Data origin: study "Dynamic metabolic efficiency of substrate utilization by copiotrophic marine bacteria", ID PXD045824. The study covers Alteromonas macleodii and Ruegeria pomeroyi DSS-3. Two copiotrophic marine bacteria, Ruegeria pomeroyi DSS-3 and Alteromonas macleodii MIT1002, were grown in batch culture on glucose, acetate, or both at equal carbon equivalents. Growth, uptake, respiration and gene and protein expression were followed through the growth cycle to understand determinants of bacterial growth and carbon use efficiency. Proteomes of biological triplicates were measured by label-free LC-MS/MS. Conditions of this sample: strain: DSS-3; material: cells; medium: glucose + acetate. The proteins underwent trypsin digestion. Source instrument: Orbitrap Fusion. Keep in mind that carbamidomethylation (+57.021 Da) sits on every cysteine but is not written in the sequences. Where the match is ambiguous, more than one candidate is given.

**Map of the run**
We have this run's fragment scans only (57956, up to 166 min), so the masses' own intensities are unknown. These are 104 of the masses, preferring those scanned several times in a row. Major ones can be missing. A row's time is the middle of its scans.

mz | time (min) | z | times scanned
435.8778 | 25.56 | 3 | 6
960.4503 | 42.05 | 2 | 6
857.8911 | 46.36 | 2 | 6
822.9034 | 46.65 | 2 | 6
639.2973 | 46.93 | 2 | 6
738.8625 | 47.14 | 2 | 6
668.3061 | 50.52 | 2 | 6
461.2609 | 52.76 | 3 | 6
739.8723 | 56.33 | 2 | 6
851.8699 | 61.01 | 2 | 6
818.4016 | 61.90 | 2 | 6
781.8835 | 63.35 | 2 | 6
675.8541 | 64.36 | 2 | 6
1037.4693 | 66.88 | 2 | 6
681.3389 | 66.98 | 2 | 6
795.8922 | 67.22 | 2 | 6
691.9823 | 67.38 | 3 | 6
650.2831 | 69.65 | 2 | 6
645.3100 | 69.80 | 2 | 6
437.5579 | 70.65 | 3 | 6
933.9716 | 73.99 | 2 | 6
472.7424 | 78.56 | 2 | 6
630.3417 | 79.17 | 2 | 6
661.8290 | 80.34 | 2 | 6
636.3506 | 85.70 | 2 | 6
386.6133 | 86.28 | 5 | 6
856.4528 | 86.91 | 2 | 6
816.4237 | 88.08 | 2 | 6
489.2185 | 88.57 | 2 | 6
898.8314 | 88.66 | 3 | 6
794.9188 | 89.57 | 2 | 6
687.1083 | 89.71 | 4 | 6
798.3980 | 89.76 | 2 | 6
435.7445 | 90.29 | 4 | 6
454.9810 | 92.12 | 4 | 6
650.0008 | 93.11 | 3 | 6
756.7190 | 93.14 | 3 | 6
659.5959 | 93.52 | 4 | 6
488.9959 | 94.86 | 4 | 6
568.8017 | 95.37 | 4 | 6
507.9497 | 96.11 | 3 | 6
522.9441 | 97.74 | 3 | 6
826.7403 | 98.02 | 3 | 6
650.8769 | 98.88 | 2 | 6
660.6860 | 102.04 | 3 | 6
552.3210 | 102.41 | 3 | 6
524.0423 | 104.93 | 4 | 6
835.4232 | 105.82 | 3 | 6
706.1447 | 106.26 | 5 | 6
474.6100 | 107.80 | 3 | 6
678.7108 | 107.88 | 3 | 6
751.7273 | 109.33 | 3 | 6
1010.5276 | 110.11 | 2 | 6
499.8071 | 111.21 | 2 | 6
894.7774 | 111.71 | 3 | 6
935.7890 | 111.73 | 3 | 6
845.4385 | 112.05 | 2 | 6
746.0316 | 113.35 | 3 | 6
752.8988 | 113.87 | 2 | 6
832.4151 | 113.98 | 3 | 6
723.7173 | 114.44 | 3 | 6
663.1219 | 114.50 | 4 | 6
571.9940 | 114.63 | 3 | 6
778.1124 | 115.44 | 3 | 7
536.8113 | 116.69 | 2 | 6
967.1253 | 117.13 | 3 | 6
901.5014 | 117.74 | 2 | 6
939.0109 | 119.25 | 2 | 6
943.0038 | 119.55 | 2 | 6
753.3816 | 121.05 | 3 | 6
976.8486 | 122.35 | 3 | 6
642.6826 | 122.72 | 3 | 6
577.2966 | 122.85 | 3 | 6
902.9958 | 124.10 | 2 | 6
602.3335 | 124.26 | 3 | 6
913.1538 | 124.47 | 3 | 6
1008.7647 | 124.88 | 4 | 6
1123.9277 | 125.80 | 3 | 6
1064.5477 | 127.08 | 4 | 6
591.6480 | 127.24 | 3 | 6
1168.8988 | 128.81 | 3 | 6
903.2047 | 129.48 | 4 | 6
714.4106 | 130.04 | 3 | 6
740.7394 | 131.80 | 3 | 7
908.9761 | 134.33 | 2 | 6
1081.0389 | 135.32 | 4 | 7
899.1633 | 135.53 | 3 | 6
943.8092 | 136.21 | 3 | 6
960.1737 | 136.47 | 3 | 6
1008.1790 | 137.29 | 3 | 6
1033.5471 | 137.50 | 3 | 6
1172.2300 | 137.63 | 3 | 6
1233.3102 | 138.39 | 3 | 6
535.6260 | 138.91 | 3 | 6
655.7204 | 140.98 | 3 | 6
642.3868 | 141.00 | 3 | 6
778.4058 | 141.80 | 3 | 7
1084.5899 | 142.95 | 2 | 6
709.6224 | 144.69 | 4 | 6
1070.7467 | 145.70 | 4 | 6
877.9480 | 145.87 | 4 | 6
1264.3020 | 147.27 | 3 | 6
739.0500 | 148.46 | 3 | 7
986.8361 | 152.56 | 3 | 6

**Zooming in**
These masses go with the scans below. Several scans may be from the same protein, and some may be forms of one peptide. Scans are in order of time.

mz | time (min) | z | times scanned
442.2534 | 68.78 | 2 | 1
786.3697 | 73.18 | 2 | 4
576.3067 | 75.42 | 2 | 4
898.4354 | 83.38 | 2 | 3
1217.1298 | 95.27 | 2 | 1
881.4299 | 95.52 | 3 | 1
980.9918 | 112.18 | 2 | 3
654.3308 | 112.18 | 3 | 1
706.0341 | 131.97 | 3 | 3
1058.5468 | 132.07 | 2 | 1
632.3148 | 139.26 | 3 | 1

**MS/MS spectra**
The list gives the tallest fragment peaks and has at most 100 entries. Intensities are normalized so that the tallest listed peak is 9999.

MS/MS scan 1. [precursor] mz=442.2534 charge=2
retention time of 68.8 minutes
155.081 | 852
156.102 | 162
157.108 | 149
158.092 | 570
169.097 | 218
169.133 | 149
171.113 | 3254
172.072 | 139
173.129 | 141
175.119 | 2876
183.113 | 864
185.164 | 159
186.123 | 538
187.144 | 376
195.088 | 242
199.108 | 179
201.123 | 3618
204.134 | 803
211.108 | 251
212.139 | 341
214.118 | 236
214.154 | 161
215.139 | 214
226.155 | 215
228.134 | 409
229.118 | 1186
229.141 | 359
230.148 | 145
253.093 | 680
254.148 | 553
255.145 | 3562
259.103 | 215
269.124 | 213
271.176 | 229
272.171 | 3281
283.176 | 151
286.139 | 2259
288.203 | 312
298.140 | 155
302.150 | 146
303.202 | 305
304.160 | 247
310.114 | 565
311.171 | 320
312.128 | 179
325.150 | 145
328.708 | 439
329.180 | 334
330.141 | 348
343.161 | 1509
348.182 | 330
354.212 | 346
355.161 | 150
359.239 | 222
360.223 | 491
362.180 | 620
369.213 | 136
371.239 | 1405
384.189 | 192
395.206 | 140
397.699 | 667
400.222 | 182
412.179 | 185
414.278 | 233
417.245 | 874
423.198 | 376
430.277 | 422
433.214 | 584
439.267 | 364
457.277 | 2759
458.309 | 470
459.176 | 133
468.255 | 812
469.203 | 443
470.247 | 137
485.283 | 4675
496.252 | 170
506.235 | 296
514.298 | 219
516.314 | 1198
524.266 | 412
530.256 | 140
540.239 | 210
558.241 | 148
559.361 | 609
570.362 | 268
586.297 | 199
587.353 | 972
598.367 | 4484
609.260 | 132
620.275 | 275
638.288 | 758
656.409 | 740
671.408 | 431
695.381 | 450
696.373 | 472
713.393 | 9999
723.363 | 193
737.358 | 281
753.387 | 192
Annotated peaks: 175.119: y1; 272.171: y2; 371.239: y3; 485.283: y4; 598.367: y5; 713.393: y6; 171.113: b2; 286.139: b3; 157.108: y1-H2O; 158.092: y1-NH3; 255.145: y2-NH3; 354.212: y3-NH3; 468.255: y4-NH3; 695.381: y6-H2O; 696.373: y6-NH3; 186.123: internal-NV-CO; 201.123: internal-ID-CO; 214.118: internal-NV; 228.134: internal-LN; 229.118: internal-ID; 311.171: internal-NVP; 343.161: internal-DLN
Rank 1: GIDLNVPR, firm, 99%

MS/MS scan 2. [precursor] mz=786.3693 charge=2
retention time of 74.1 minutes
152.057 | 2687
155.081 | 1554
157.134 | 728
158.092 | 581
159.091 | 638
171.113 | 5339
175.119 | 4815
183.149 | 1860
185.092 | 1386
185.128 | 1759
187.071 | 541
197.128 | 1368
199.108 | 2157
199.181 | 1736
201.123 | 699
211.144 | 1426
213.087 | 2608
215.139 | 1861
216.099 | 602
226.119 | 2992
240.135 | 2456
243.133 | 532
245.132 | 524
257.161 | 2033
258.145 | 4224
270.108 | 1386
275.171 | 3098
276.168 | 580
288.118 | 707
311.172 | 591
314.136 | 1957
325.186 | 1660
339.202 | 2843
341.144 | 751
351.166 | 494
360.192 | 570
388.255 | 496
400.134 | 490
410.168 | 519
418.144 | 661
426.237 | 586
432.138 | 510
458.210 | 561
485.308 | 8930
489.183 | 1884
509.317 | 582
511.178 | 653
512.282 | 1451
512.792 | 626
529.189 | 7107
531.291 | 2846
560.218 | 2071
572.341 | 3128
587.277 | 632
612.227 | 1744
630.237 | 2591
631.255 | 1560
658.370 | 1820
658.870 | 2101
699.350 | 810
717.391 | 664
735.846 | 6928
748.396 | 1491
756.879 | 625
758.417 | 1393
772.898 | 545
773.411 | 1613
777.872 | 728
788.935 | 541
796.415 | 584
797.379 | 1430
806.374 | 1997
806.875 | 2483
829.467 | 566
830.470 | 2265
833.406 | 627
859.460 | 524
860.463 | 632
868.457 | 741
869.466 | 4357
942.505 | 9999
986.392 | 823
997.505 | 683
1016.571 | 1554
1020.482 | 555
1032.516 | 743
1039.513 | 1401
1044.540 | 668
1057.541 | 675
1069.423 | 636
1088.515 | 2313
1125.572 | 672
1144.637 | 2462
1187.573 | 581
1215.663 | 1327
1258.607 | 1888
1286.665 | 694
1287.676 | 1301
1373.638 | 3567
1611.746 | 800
Annotated peaks: 275.171: y2; 388.255: y3; 485.308: y4; 572.341: y5; 758.417: y6; 942.505: y8; 1057.541: y9; 1258.607: y12; 1373.638: y13; 735.846: y14++; 199.108: b2; 314.136: b3; 630.237: b7; 257.161: y2-H2O; 258.145: y2-NH3; 1039.513: y9-H2O; 410.168: b5-H2O; 612.227: b7-H2O; 1069.423: b11-H2O; 171.113: a2; 270.108: internal-PDG; 339.202: internal-PLQ; 426.237: internal-SPLQ; 529.189: internal-PDGGSD; 159.091: immonium W
Rank 1: TPDGGSDPSWSPLQK, firm, 99%

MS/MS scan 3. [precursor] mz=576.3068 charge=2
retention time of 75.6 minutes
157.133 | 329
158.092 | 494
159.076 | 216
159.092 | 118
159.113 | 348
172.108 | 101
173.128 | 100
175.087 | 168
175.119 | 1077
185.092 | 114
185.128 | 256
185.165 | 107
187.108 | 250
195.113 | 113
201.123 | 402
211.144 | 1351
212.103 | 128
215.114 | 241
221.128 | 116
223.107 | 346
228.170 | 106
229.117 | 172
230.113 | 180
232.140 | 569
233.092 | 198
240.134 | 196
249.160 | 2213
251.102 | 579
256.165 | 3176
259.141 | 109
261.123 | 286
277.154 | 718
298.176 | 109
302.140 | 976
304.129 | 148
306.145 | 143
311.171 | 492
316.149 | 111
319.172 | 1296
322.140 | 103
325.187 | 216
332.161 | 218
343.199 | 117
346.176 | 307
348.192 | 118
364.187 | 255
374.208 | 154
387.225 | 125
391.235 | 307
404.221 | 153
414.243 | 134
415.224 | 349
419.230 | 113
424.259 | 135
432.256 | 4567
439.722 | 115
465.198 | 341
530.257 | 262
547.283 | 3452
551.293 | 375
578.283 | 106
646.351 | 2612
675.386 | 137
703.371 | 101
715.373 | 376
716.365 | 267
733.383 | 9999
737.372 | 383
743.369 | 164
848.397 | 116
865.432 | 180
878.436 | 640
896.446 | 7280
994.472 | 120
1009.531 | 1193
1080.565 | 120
Annotated peaks: 175.119: y1; 232.140: y2; 319.172: y3; 432.256: y4; 547.283: y5; 646.351: y6; 733.383: y7; 896.446: y8; 1009.531: y9; 1080.565: y10; 256.165: b3; 419.230: b4; 158.092: y1-NH3; 215.114: y2-NH3; 414.243: y4-H2O; 530.257: y5-NH3; 715.373: y7-H2O; 878.436: y8-H2O; 439.722: y8-H2O++; 228.170: a3; 391.235: a4; 157.133: internal-AL-CO; 159.113: internal-SV-CO; 173.128: internal-IS-CO; 185.128: internal-AL; 187.108: internal-SV; 201.123: internal-IS; 223.107: internal-YS-CO; 229.117: internal-DI; 233.092: internal-YS-H2O; 249.160: internal-LY-CO; 251.102: internal-YS; 277.154: internal-LY; 316.149: internal-DIS; 346.176: internal-LYS-H2O; 348.192: internal-ALY; 364.187: internal-LYS; 465.198: internal-YSVD
Rank 1: AALYSVDISGR, firm, 99%

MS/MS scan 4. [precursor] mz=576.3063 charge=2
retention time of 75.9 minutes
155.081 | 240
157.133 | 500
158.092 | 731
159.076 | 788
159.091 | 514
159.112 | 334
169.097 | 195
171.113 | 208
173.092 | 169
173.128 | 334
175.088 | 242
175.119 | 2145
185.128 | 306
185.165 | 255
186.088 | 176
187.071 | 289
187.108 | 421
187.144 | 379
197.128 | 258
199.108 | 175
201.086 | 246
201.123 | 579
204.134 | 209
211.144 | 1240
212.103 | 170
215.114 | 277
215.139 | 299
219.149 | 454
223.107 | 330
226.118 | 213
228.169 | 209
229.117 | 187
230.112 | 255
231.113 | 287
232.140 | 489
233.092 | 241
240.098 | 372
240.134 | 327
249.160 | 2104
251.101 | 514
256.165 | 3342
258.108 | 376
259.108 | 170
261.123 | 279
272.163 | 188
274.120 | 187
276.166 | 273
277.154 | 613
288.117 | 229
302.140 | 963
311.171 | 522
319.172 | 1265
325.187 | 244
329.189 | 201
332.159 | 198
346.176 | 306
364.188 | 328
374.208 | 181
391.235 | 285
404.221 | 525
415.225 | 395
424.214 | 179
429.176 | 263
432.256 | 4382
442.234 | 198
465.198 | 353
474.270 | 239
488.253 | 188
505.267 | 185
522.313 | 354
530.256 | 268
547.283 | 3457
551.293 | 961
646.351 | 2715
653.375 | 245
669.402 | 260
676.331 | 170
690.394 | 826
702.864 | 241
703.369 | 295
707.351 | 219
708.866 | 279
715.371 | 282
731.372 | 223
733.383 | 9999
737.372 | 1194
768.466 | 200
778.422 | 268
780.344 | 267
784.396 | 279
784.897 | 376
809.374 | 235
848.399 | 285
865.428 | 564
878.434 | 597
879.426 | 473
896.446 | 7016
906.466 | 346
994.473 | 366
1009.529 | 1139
The same precursor as scan 3 and at about the same time. The peaks in common include that scan's y2, y3, y4, y5, y6, y7, y8 and y9.
Annotated peaks: 175.119: y1; 232.140: y2; 319.172: y3; 432.256: y4; 547.283: y5; 646.351: y6; 733.383: y7; 896.446: y8; 1009.529: y9; 505.267: y9++; 256.165: b3; 158.092: y1-NH3; 215.114: y2-NH3; 415.225: y4-NH3; 530.256: y5-NH3; 715.371: y7-H2O; 878.434: y8-H2O; 879.426: y8-NH3; 488.253: b5-H2O; 228.169: a3; 157.133: internal-AL-CO; 159.112: internal-SV-CO; 169.097: internal-SV-H2O; 173.128: internal-IS-CO; 185.128: internal-AL; 187.108: internal-SV; 201.123: internal-IS; 223.107: internal-YS-CO; 229.117: internal-DI; 233.092: internal-YS-H2O; 249.160: internal-LY-CO; 251.101: internal-YS; 277.154: internal-LY; 346.176: internal-LYS-H2O; 364.188: internal-LYS; 465.198: internal-YSVD
Rank 1: AALYSVDISGR, firm, 99%

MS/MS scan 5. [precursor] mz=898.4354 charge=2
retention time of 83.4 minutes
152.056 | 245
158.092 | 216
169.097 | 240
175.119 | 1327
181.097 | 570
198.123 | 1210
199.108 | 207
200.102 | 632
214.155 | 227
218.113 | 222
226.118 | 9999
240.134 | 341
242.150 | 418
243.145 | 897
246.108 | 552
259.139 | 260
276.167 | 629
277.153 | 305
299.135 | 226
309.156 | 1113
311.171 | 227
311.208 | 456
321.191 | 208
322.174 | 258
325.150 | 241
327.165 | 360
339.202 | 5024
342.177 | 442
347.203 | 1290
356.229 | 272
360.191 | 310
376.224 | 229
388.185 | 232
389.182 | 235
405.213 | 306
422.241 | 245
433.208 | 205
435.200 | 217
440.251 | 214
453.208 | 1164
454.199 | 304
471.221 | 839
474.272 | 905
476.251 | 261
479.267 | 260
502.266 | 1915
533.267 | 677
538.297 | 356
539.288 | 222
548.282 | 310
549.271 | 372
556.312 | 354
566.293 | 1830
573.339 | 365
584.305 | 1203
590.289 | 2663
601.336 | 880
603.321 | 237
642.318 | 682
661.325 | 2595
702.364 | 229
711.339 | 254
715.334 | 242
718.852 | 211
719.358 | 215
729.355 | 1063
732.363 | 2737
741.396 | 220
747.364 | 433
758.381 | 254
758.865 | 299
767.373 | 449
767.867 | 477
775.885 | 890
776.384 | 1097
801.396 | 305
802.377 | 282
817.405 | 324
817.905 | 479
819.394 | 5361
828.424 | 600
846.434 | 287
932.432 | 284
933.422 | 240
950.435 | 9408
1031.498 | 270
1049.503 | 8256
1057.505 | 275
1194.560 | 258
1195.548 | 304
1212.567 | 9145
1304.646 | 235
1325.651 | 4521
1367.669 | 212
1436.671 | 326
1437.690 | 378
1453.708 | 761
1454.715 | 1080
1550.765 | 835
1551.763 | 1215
Annotated peaks: 175.119: y1; 276.167: y2; 347.203: y3; 476.251: y4; 533.267: y5; 590.289: y6; 661.325: y7; 732.363: y8; 819.394: y9; 950.435: y10; 1049.503: y11; 1212.567: y12; 1325.651: y13; 1453.708: y14; 1550.765: y15; 775.885: y15++; 246.108: b3; 471.221: b5; 584.305: b6; 747.364: b7; 846.434: b8; 158.092: y1-NH3; 259.139: y2-NH3; 715.334: y8-NH3; 932.432: y10-H2O; 1031.498: y11-H2O; 1194.560: y12-H2O; 1195.548: y12-NH3; 1436.671: y14-NH3; 767.373: y15-NH3++; 817.405: y16-H2O++; 325.150: b4-H2O; 453.208: b5-H2O; 566.293: b6-H2O; 729.355: b7-H2O; 828.424: b8-H2O; 218.113: a3; 556.312: a6; 181.097: internal-TP-H2O; 198.123: internal-PQ-CO; 199.108: internal-TP; 200.102: internal-AAG; 214.155: internal-QL-CO; 226.118: internal-PQ; 242.150: internal-QL; 277.153: internal-LY; 309.156: internal-TPQ-H2O; 327.165: internal-TPQ; 339.202: internal-PQL; 376.224: internal-LYV; 389.182: internal-VMSA; 405.213: internal-QLY; 440.251: internal-TPQL; 502.266: internal-PQLY; 601.336: internal-PQLYV; 776.384: y15++ M+1; 817.905: y16-H2O++ M+1; 1454.715: y14 M+1; 1551.763: y15 M+1
Rank 1: SGTPQLYVMSAAGGEATR, firm, 99%

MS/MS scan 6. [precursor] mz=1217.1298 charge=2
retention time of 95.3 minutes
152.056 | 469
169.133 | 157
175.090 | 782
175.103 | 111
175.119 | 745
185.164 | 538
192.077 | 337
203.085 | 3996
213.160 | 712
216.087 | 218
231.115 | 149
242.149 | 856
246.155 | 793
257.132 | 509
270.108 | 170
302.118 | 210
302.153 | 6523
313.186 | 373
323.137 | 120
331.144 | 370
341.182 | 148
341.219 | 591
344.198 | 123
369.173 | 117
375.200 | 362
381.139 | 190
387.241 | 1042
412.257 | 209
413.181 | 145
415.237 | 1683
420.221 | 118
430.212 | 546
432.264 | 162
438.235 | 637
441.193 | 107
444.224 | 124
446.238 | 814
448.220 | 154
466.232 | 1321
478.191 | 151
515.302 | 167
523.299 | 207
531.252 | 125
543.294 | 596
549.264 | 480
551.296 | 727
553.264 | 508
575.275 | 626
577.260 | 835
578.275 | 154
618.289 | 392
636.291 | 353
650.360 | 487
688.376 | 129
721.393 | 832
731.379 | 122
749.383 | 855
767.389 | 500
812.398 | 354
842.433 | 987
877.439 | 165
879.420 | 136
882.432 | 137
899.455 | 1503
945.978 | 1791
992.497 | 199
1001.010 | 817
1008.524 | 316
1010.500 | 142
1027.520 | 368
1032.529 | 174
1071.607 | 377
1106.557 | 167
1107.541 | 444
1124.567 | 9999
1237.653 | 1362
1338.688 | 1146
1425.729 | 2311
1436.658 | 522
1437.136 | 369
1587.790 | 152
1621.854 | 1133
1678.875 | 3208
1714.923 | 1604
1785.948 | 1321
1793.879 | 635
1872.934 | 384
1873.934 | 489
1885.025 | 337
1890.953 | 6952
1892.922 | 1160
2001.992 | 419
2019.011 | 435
Annotated peaks: 175.119: y1; 246.155: y2; 375.200: y3; 446.238: y4; 575.275: y5; 842.433: y8; 899.455: y9; 1027.520: y10; 1124.567: y11; 1237.653: y12; 1338.688: y13; 1425.729: y14; 1621.854: y16; 1678.875: y17; 1793.879: y18; 1890.953: y19; 945.978: y19++; 2019.011: y20; 203.085: b2; 302.153: b3; 415.237: b4; 543.294: b5; 812.398: b8; 1008.524: b10; 882.432: y9-NH3; 1010.500: y10-NH3; 1106.557: y11-H2O; 1107.541: y11-NH3; 1872.934: y19-H2O; 1873.934: y19-NH3; 2001.992: y20-NH3; 1001.010: y20-H2O++; 175.090: a2; 387.241: a4; 515.302: a5; 185.164: internal-VI-CO; 213.160: internal-VI; 231.115: internal-MV; 242.149: internal-IQ; 270.108: internal-PDG; 341.182: internal-GPVS; 341.219: internal-VIQ; 344.198: internal-MVI; 466.232: internal-PDGPV; 553.264: internal-PDGPVS
Rank 1: AMVIQPDGPVSTLPQGPGIEAEAR, firm, 99%

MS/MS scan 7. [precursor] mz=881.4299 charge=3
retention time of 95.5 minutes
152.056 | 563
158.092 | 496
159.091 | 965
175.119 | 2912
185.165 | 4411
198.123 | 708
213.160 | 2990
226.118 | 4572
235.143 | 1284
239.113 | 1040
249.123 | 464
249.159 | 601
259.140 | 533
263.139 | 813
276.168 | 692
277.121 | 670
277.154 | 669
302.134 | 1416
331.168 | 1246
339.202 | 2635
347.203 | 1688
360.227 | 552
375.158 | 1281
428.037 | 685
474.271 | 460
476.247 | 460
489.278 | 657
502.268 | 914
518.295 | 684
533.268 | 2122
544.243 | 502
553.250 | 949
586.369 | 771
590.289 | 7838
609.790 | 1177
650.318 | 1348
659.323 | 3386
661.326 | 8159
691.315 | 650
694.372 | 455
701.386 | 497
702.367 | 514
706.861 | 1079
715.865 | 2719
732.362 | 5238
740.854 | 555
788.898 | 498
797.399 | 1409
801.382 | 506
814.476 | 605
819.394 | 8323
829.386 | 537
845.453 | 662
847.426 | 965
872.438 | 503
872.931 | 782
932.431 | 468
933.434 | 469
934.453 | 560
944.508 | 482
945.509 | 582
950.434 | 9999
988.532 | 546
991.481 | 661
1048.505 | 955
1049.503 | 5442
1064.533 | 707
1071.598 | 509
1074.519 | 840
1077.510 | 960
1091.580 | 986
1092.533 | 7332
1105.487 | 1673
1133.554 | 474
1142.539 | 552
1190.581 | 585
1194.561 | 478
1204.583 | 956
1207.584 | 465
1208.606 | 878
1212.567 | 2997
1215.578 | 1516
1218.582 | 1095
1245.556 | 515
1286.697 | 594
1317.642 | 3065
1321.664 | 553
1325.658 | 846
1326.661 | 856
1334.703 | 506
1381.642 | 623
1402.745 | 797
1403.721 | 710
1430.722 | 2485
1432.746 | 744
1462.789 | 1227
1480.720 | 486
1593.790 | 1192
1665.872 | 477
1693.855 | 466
Against scan 5, this peptide measures about 846.41 Da heavier. Shared peaks include that scan's y6, y7, y8, y9, y10, y11, y12 and y13. Moved by the same mass: scan 5's b3 to 1092.533 (b10 here), b5 to 1317.642 (b12 here), b6 to 1430.722 (b13 here), b7 to 1593.790 (b14 here).
Annotated peaks: 175.119: y1; 276.168: y2; 347.203: y3; 476.247: y4; 533.268: y5; 590.289: y6; 661.326: y7; 331.168: y7++; 732.362: y8; 819.394: y9; 950.434: y10; 1049.503: y11; 1212.567: y12; 1325.658: y13; 1077.510: y21++; 1215.578: y23++; 213.160: b2; 360.227: b3; 847.426: b7; 934.453: b8; 991.481: b9; 1092.533: b10; 1317.642: b12; 659.323: b12++; 1430.722: b13; 715.865: b13++; 1593.790: b14; 797.399: b14++; 158.092: y1-NH3; 259.140: y2-NH3; 801.382: y9-H2O; 932.431: y10-H2O; 1194.561: y12-H2O; 1074.519: b10-H2O; 650.318: b12-H2O++; 706.861: b13-H2O++; 185.165: a2; 1064.533: a10; 198.123: internal-PQ-CO; 226.118: internal-PQ; 235.143: internal-YV-CO; 249.159: internal-LY-CO; 263.139: internal-YV; 277.154: internal-LY; 302.134: internal-EAT; 339.202: internal-PQL; 502.268: internal-PQLY; 933.434: y10-H2O M+1; 1326.661: y13 M+1
Rank 1: IVFESDRSGTPQLYVMSAAGGEATR, firm, 99%

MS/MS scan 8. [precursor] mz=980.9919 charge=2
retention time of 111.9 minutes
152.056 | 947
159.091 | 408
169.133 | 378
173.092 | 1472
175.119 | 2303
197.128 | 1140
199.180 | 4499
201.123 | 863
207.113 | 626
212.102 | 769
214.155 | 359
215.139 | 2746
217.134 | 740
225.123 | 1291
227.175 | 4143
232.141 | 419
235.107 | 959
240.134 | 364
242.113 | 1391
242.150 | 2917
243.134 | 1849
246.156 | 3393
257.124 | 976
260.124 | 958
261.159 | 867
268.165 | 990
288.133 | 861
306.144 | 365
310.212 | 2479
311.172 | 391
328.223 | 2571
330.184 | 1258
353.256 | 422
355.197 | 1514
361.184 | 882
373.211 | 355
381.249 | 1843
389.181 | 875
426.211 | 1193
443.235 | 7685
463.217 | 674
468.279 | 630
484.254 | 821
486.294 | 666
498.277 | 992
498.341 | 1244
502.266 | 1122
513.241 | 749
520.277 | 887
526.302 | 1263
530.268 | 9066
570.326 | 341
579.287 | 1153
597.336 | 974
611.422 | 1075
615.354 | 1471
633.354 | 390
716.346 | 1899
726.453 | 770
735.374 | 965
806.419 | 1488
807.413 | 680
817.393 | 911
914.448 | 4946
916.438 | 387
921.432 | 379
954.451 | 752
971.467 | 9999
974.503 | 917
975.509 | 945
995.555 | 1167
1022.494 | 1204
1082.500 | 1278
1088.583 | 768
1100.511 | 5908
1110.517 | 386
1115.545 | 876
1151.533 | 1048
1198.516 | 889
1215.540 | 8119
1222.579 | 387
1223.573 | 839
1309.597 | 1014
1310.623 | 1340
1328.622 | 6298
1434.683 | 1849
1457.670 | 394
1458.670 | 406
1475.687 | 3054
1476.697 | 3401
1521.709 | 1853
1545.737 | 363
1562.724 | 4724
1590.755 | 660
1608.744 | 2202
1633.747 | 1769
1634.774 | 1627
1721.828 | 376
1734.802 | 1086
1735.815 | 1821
Annotated peaks: 175.119: y1; 232.141: y2; 443.235: y4; 530.268: y5; 716.346: y6; 817.393: y7; 914.448: y8; 971.467: y9; 1100.511: y10; 1215.540: y11; 1328.622: y12; 1475.687: y13; 1562.724: y14; 1633.747: y15; 1734.802: y16; 227.175: b2; 328.223: b3; 486.294: b5; 633.354: b6; 426.211: y4-NH3; 513.241: y5-NH3; 954.451: y9-NH3; 1082.500: y10-H2O; 1198.516: y11-NH3; 1310.623: y12-H2O; 1457.670: y13-H2O; 1458.670: y13-NH3; 310.212: b3-H2O; 381.249: b4-H2O; 468.279: b5-H2O; 615.354: b6-H2O; 199.180: a2; 173.092: internal-TA; 197.128: internal-LT-H2O; 207.113: internal-SF-CO; 212.102: internal-PN; 215.139: internal-LT; 235.107: internal-SF; 242.113: internal-TAS-H2O; 260.124: internal-TAS; 261.159: internal-FL; 288.133: internal-TW; 306.144: internal-ASF; 463.217: internal-SFLD; 159.091: immonium W; 1476.697: y13 M+1; 1735.815: y16 M+1
Rank 1: LLTASFLDEGPTWSPNGR, firm, 99%

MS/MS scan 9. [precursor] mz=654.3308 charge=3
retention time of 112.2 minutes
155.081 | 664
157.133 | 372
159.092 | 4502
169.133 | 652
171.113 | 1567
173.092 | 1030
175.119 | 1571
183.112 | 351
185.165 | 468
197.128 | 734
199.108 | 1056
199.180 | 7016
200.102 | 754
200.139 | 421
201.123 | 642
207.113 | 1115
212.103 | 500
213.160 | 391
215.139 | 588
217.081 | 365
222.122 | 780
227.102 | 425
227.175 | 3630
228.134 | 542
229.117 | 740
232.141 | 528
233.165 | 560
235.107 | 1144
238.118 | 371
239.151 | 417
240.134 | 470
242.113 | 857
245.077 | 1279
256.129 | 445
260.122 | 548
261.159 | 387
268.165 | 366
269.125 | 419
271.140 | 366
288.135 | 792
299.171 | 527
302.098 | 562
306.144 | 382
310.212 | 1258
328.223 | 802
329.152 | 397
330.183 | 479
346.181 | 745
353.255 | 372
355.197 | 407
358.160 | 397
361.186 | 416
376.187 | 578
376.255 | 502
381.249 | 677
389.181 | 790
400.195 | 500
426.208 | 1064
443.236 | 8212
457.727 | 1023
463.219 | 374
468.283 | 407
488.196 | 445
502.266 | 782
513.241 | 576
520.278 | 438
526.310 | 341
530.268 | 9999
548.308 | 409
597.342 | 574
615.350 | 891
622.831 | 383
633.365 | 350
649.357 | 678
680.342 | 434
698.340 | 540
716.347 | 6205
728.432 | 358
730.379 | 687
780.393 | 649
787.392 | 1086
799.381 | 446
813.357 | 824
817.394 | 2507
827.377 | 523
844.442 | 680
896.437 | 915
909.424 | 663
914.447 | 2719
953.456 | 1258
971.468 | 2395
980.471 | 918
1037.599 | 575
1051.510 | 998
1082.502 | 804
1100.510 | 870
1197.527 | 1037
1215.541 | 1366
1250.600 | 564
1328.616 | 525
The same neutral mass as scan 8, in a different charge state and at about the same time. Shared peaks include scan 8's y5, y6, y7, y8, y9, y10, y11 and y12.
Annotated peaks: 175.119: y1; 232.141: y2; 346.181: y3; 443.236: y4; 222.122: y4++; 530.268: y5; 716.347: y6; 817.394: y7; 914.447: y8; 457.727: y8++; 971.468: y9; 1100.510: y10; 1215.541: y11; 1328.616: y12; 227.175: b2; 328.223: b3; 633.365: b6; 426.208: y4-NH3; 513.241: y5-NH3; 698.340: y6-H2O; 799.381: y7-H2O; 400.195: y7-H2O++; 896.437: y8-H2O; 953.456: y9-H2O; 1082.502: y10-H2O; 1197.527: y11-H2O; 310.212: b3-H2O; 381.249: b4-H2O; 468.283: b5-H2O; 615.350: b6-H2O; 728.432: b7-H2O; 199.180: a2; 155.081: internal-GP; 171.113: internal-PT-CO; 173.092: internal-TA; 197.128: internal-LT-H2O; 199.108: internal-PT; 201.123: internal-LD-CO; 207.113: internal-SF-CO; 212.103: internal-PN; 215.139: internal-LT; 217.081: internal-DE-CO; 229.117: internal-LD; 233.165: internal-FL-CO; 235.107: internal-SF; 238.118: internal-GPT-H2O; 242.113: internal-TAS-H2O; 245.077: internal-DE; 256.129: internal-GPT; 260.122: internal-TAS; 261.159: internal-FL; 269.125: internal-PNG; 288.135: internal-TW; 302.098: internal-DEG; 306.144: internal-ASF; 358.160: internal-LDE; 376.187: internal-FLD; 463.219: internal-SFLD; 159.092: immonium W
Rank 1: LLTASFLDEGPTWSPNGR, firm, 99%
Probably mixed in: LLQKPELTNLLVAQAAEMTGDTKK (4+, m/z 653.86): 376.255: y3; 780.393: y7; 980.471: y9; 1037.599: b9; 1051.510: y10; 1250.600: y12

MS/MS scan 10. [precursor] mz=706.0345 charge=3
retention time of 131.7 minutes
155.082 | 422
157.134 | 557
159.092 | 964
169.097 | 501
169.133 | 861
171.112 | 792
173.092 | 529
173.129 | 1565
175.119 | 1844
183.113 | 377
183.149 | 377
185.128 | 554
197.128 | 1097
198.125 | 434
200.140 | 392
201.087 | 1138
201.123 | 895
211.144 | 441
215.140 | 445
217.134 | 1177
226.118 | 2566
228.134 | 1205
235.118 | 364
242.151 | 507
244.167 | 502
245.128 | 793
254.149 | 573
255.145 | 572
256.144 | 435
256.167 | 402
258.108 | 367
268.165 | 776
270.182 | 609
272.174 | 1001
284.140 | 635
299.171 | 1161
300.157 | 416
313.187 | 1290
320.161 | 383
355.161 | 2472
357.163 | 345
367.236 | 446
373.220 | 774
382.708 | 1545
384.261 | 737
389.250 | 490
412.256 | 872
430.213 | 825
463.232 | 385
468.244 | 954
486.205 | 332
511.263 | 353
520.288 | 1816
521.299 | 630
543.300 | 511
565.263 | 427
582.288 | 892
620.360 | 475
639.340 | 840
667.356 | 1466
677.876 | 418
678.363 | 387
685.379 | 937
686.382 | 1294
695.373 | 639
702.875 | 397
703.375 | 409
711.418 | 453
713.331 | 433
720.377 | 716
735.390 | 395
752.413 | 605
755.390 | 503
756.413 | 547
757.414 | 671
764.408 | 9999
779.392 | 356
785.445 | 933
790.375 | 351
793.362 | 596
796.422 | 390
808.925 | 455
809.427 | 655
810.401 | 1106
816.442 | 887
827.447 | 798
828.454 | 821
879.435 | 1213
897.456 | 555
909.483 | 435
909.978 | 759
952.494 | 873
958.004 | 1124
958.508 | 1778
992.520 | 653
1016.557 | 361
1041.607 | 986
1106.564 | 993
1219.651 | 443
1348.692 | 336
Annotated peaks: 175.119: y1; 272.174: y2; 373.220: y3; 520.288: y4; 667.356: y5; 764.408: y6; 382.708: y6++; 879.435: y7; 992.520: y8; 1106.564: y9; 1219.651: y10; 1348.692: y11; 256.167: b3; 313.187: b4; 412.256: b5; 543.300: b6; 897.456: b9; 255.145: y2-NH3; 384.261: a5; 242.151: internal-AIG; 270.182: internal-IGV; 355.161: internal-PQE; 468.244: internal-PQEL; 486.205: internal-MPQE; 582.288: internal-PQELN; 695.373: internal-PQELNL
Rank 1: AAIGVMPQELNLDPFFTPR, firm, 99%

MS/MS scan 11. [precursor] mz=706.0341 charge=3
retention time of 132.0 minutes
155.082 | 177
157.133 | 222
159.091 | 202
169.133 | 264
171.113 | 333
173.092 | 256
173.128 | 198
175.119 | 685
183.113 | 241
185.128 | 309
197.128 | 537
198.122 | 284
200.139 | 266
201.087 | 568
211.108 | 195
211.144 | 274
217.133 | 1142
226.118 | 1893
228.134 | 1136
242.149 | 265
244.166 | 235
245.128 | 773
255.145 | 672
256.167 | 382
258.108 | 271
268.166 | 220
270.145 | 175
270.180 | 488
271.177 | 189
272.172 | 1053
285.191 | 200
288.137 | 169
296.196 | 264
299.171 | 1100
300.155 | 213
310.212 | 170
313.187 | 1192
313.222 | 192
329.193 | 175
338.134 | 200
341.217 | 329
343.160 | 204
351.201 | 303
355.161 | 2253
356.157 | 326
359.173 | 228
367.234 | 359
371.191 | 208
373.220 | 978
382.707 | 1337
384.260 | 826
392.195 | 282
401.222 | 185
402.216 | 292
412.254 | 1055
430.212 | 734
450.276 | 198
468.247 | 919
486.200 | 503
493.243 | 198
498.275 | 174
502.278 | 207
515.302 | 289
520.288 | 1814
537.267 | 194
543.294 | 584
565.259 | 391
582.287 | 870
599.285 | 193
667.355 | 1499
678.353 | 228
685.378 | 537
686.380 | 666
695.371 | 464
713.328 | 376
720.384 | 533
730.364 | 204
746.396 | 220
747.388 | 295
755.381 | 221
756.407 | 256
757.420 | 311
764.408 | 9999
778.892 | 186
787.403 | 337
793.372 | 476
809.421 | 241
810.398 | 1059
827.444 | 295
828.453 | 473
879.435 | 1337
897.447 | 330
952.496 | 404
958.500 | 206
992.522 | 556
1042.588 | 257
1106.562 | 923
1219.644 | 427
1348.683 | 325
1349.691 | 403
Same precursor as scan 10 and at about the same time. The peaks in common include scan 10's y5, y6, y6++, y7, y8, y9, y10 and y11.
Annotated peaks: 175.119: y1; 272.172: y2; 373.220: y3; 520.288: y4; 667.355: y5; 764.408: y6; 382.707: y6++; 879.435: y7; 992.522: y8; 1106.562: y9; 1219.644: y10; 1348.683: y11; 787.403: y13++; 256.167: b3; 313.187: b4; 412.254: b5; 543.294: b6; 897.447: b9; 255.145: y2-NH3; 502.278: y4-H2O; 746.396: y6-H2O; 747.388: y6-NH3; 730.364: y12-NH3++; 778.892: y13-NH3++; 285.191: a4; 384.260: a5; 515.302: a6; 157.133: internal-AI-CO; 171.113: internal-IG; 185.128: internal-AI; 198.122: internal-PQ-CO; 200.139: internal-LN-CO; 217.133: internal-PF-CO; 226.118: internal-PQ; 228.134: internal-LN; 242.149: internal-AIG; 245.128: internal-PF; 258.108: internal-QE; 270.180: internal-IGV; 288.137: internal-GVM; 341.217: internal-LNL; 343.160: internal-NLD; 355.161: internal-PQE; 371.191: internal-QEL; 392.195: internal-PFF; 401.222: internal-IGVM; 468.247: internal-PQEL; 486.200: internal-MPQE; 493.243: internal-PFFT; 582.287: internal-PQELN; 695.371: internal-PQELNL; 1349.691: y11 M+1
Rank 1: AAIGVMPQELNLDPFFTPR, firm, 99%

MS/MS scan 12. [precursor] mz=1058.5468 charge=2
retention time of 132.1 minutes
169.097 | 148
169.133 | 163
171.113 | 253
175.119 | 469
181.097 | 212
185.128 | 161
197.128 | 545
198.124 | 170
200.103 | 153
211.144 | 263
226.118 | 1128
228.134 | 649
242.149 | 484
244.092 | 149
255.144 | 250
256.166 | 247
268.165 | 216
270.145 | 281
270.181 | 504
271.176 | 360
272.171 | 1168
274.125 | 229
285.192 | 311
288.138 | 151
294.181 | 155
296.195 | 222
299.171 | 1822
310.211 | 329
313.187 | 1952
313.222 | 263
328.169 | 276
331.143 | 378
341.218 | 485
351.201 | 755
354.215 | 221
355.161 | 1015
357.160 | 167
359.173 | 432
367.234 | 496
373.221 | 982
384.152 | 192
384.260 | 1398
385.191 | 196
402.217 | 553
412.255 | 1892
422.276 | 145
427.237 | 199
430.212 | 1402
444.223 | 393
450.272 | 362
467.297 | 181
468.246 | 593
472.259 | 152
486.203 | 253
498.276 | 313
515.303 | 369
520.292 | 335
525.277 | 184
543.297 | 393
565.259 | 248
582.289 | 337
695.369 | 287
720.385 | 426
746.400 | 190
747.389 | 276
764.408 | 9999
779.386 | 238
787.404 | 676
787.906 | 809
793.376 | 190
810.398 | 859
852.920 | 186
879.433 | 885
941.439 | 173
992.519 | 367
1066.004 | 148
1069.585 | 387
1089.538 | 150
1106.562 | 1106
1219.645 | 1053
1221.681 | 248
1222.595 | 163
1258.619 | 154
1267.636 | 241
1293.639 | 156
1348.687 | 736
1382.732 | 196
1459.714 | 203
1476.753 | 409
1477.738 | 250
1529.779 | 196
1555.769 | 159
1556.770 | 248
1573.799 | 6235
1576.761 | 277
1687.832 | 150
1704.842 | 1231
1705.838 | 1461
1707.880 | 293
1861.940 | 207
Same neutral mass as scan 11, in a different charge state and at about the same time. Recurring here: that scan's y4, y6, y7, y8, y9, y10, y11 and y13++.
Annotated peaks: 175.119: y1; 272.171: y2; 373.221: y3; 520.292: y4; 764.408: y6; 879.433: y7; 992.519: y8; 1106.562: y9; 1219.645: y10; 1348.687: y11; 1476.753: y12; 1573.799: y13; 787.404: y13++; 1704.842: y14; 852.920: y14++; 256.166: b3; 313.187: b4; 412.255: b5; 543.297: b6; 255.144: y2-NH3; 746.400: y6-H2O; 747.389: y6-NH3; 1089.538: y9-NH3; 1459.714: y12-NH3; 1556.770: y13-NH3; 285.192: a4; 384.260: a5; 515.303: a6; 171.113: internal-IG; 185.128: internal-AI; 198.124: internal-PQ-CO; 226.118: internal-PQ; 228.134: internal-LN; 242.149: internal-AIG; 270.181: internal-IGV; 288.138: internal-GVM; 328.169: internal-VMP; 341.218: internal-LNL; 355.161: internal-PQE; 357.160: internal-MPQ; 385.191: internal-GVMP; 468.246: internal-PQEL; 486.203: internal-MPQE; 582.289: internal-PQELN; 695.369: internal-PQELNL; 787.906: y13++ M+1; 1705.838: y14 M+1
Rank 1: AAIGVMPQELNLDPFFTPR, firm, 99%

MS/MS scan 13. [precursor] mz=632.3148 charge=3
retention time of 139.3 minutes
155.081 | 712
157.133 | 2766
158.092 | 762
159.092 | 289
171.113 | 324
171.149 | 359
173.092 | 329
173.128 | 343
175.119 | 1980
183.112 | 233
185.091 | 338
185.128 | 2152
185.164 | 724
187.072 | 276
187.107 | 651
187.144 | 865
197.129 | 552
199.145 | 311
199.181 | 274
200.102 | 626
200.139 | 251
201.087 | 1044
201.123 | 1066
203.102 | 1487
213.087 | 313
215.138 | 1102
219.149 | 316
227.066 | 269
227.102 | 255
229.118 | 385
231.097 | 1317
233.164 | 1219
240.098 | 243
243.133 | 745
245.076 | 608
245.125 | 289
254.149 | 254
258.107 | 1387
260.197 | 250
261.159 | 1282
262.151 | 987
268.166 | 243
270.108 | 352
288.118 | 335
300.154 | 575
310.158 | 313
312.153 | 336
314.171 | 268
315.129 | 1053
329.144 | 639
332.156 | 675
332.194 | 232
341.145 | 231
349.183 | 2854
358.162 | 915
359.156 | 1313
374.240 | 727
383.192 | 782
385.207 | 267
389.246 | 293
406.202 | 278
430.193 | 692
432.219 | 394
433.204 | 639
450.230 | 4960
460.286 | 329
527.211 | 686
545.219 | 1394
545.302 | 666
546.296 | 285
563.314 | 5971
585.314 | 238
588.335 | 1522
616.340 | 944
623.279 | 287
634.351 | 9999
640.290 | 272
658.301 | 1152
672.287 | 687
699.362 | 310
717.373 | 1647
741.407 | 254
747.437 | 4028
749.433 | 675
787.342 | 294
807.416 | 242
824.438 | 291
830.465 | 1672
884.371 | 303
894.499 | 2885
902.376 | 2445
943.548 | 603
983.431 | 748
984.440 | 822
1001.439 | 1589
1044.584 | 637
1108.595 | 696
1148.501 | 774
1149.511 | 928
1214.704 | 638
Annotated peaks: 175.119: y1; 262.151: y2; 349.183: y3; 450.230: y4; 563.314: y5; 634.351: y6; 747.437: y7; 894.499: y8; 1108.595: y10; 231.097: b2; 359.156: b3; 430.193: b4; 545.219: b5; 658.301: b6; 787.342: b7; 902.376: b8; 1001.439: b9; 1148.501: b10; 158.092: y1-NH3; 245.125: y2-NH3; 332.156: y3-NH3; 432.219: y4-H2O; 433.204: y4-NH3; 545.302: y5-H2O; 616.340: y6-H2O; 213.087: b2-H2O; 341.145: b3-H2O; 527.211: b5-H2O; 640.290: b6-H2O; 884.371: b8-H2O; 983.431: b9-H2O; 203.102: a2; 157.133: internal-LA-CO; 185.128: internal-LA; 187.072: internal-AD; 187.144: internal-LT-CO; 197.129: internal-LT-H2O; 200.102: internal-QA; 201.123: internal-DL-CO; 215.138: internal-LT; 227.066: internal-ED-H2O; 229.118: internal-DL; 233.164: internal-FL-CO; 240.098: internal-EQ-H2O; 243.133: internal-LE; 245.076: internal-ED; 258.107: internal-EQ; 261.159: internal-FL; 300.154: internal-ADL; 315.129: internal-QAD; 329.144: internal-EQA; 332.194: internal-FLA; 358.162: internal-DLE; 984.440: b9-H2O M+1; 1149.511: b10 M+1
Rank 1: TEQADLEDVFLALTSSR, firm, 99%

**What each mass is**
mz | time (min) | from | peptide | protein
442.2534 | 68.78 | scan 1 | GIDLNVPR | ABC transporter, ATP-binding protein (Q5LLS4)
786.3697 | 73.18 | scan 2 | TPDGGSDPSWSPLQK | tolB
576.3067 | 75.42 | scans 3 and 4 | AALYSVDISGR | tolB
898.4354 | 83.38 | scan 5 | SGTPQLYVMSAAGGEATR | tolB
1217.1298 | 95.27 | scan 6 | AMVIQPDGPVSTLPQGPGIEAEAR | ABC transporter, ATP-binding protein (Q5LLS4)
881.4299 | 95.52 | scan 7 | IVFESDRSGTPQLYVMSAAGGEATR | tolB
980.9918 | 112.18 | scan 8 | LLTASFLDEGPTWSPNGR | tolB
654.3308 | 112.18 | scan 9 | LLTASFLDEGPTWSPNGR | tolB
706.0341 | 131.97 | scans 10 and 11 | AAIGVMPQELNLDPFFTPR | ABC transporter, ATP-binding protein (Q5LLS4)
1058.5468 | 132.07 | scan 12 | AAIGVMPQELNLDPFFTPR | ABC transporter, ATP-binding protein (Q5LLS4)
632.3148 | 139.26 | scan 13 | TEQADLEDVFLALTSSR | ABC transporter, ATP-binding protein (Q5LLS4)

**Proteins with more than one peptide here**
- Scans 1, 6, 10, 11, 12 and 13: 4 peptides of ABC transporter, ATP-binding protein (SPO3847, Q5LLS4). These scans cover residues 29-36, 84-102, 235-258 and 293-309 of its 309 residues.
- Scans 2, 3, 4, 5, 7, 8 and 9: 5 peptides of Tol-Pal system protein TolB (tolB, Q5LNU4). These scans cover residues 308-332, 376-393, 408-418 and 425-439 of its 439 residues.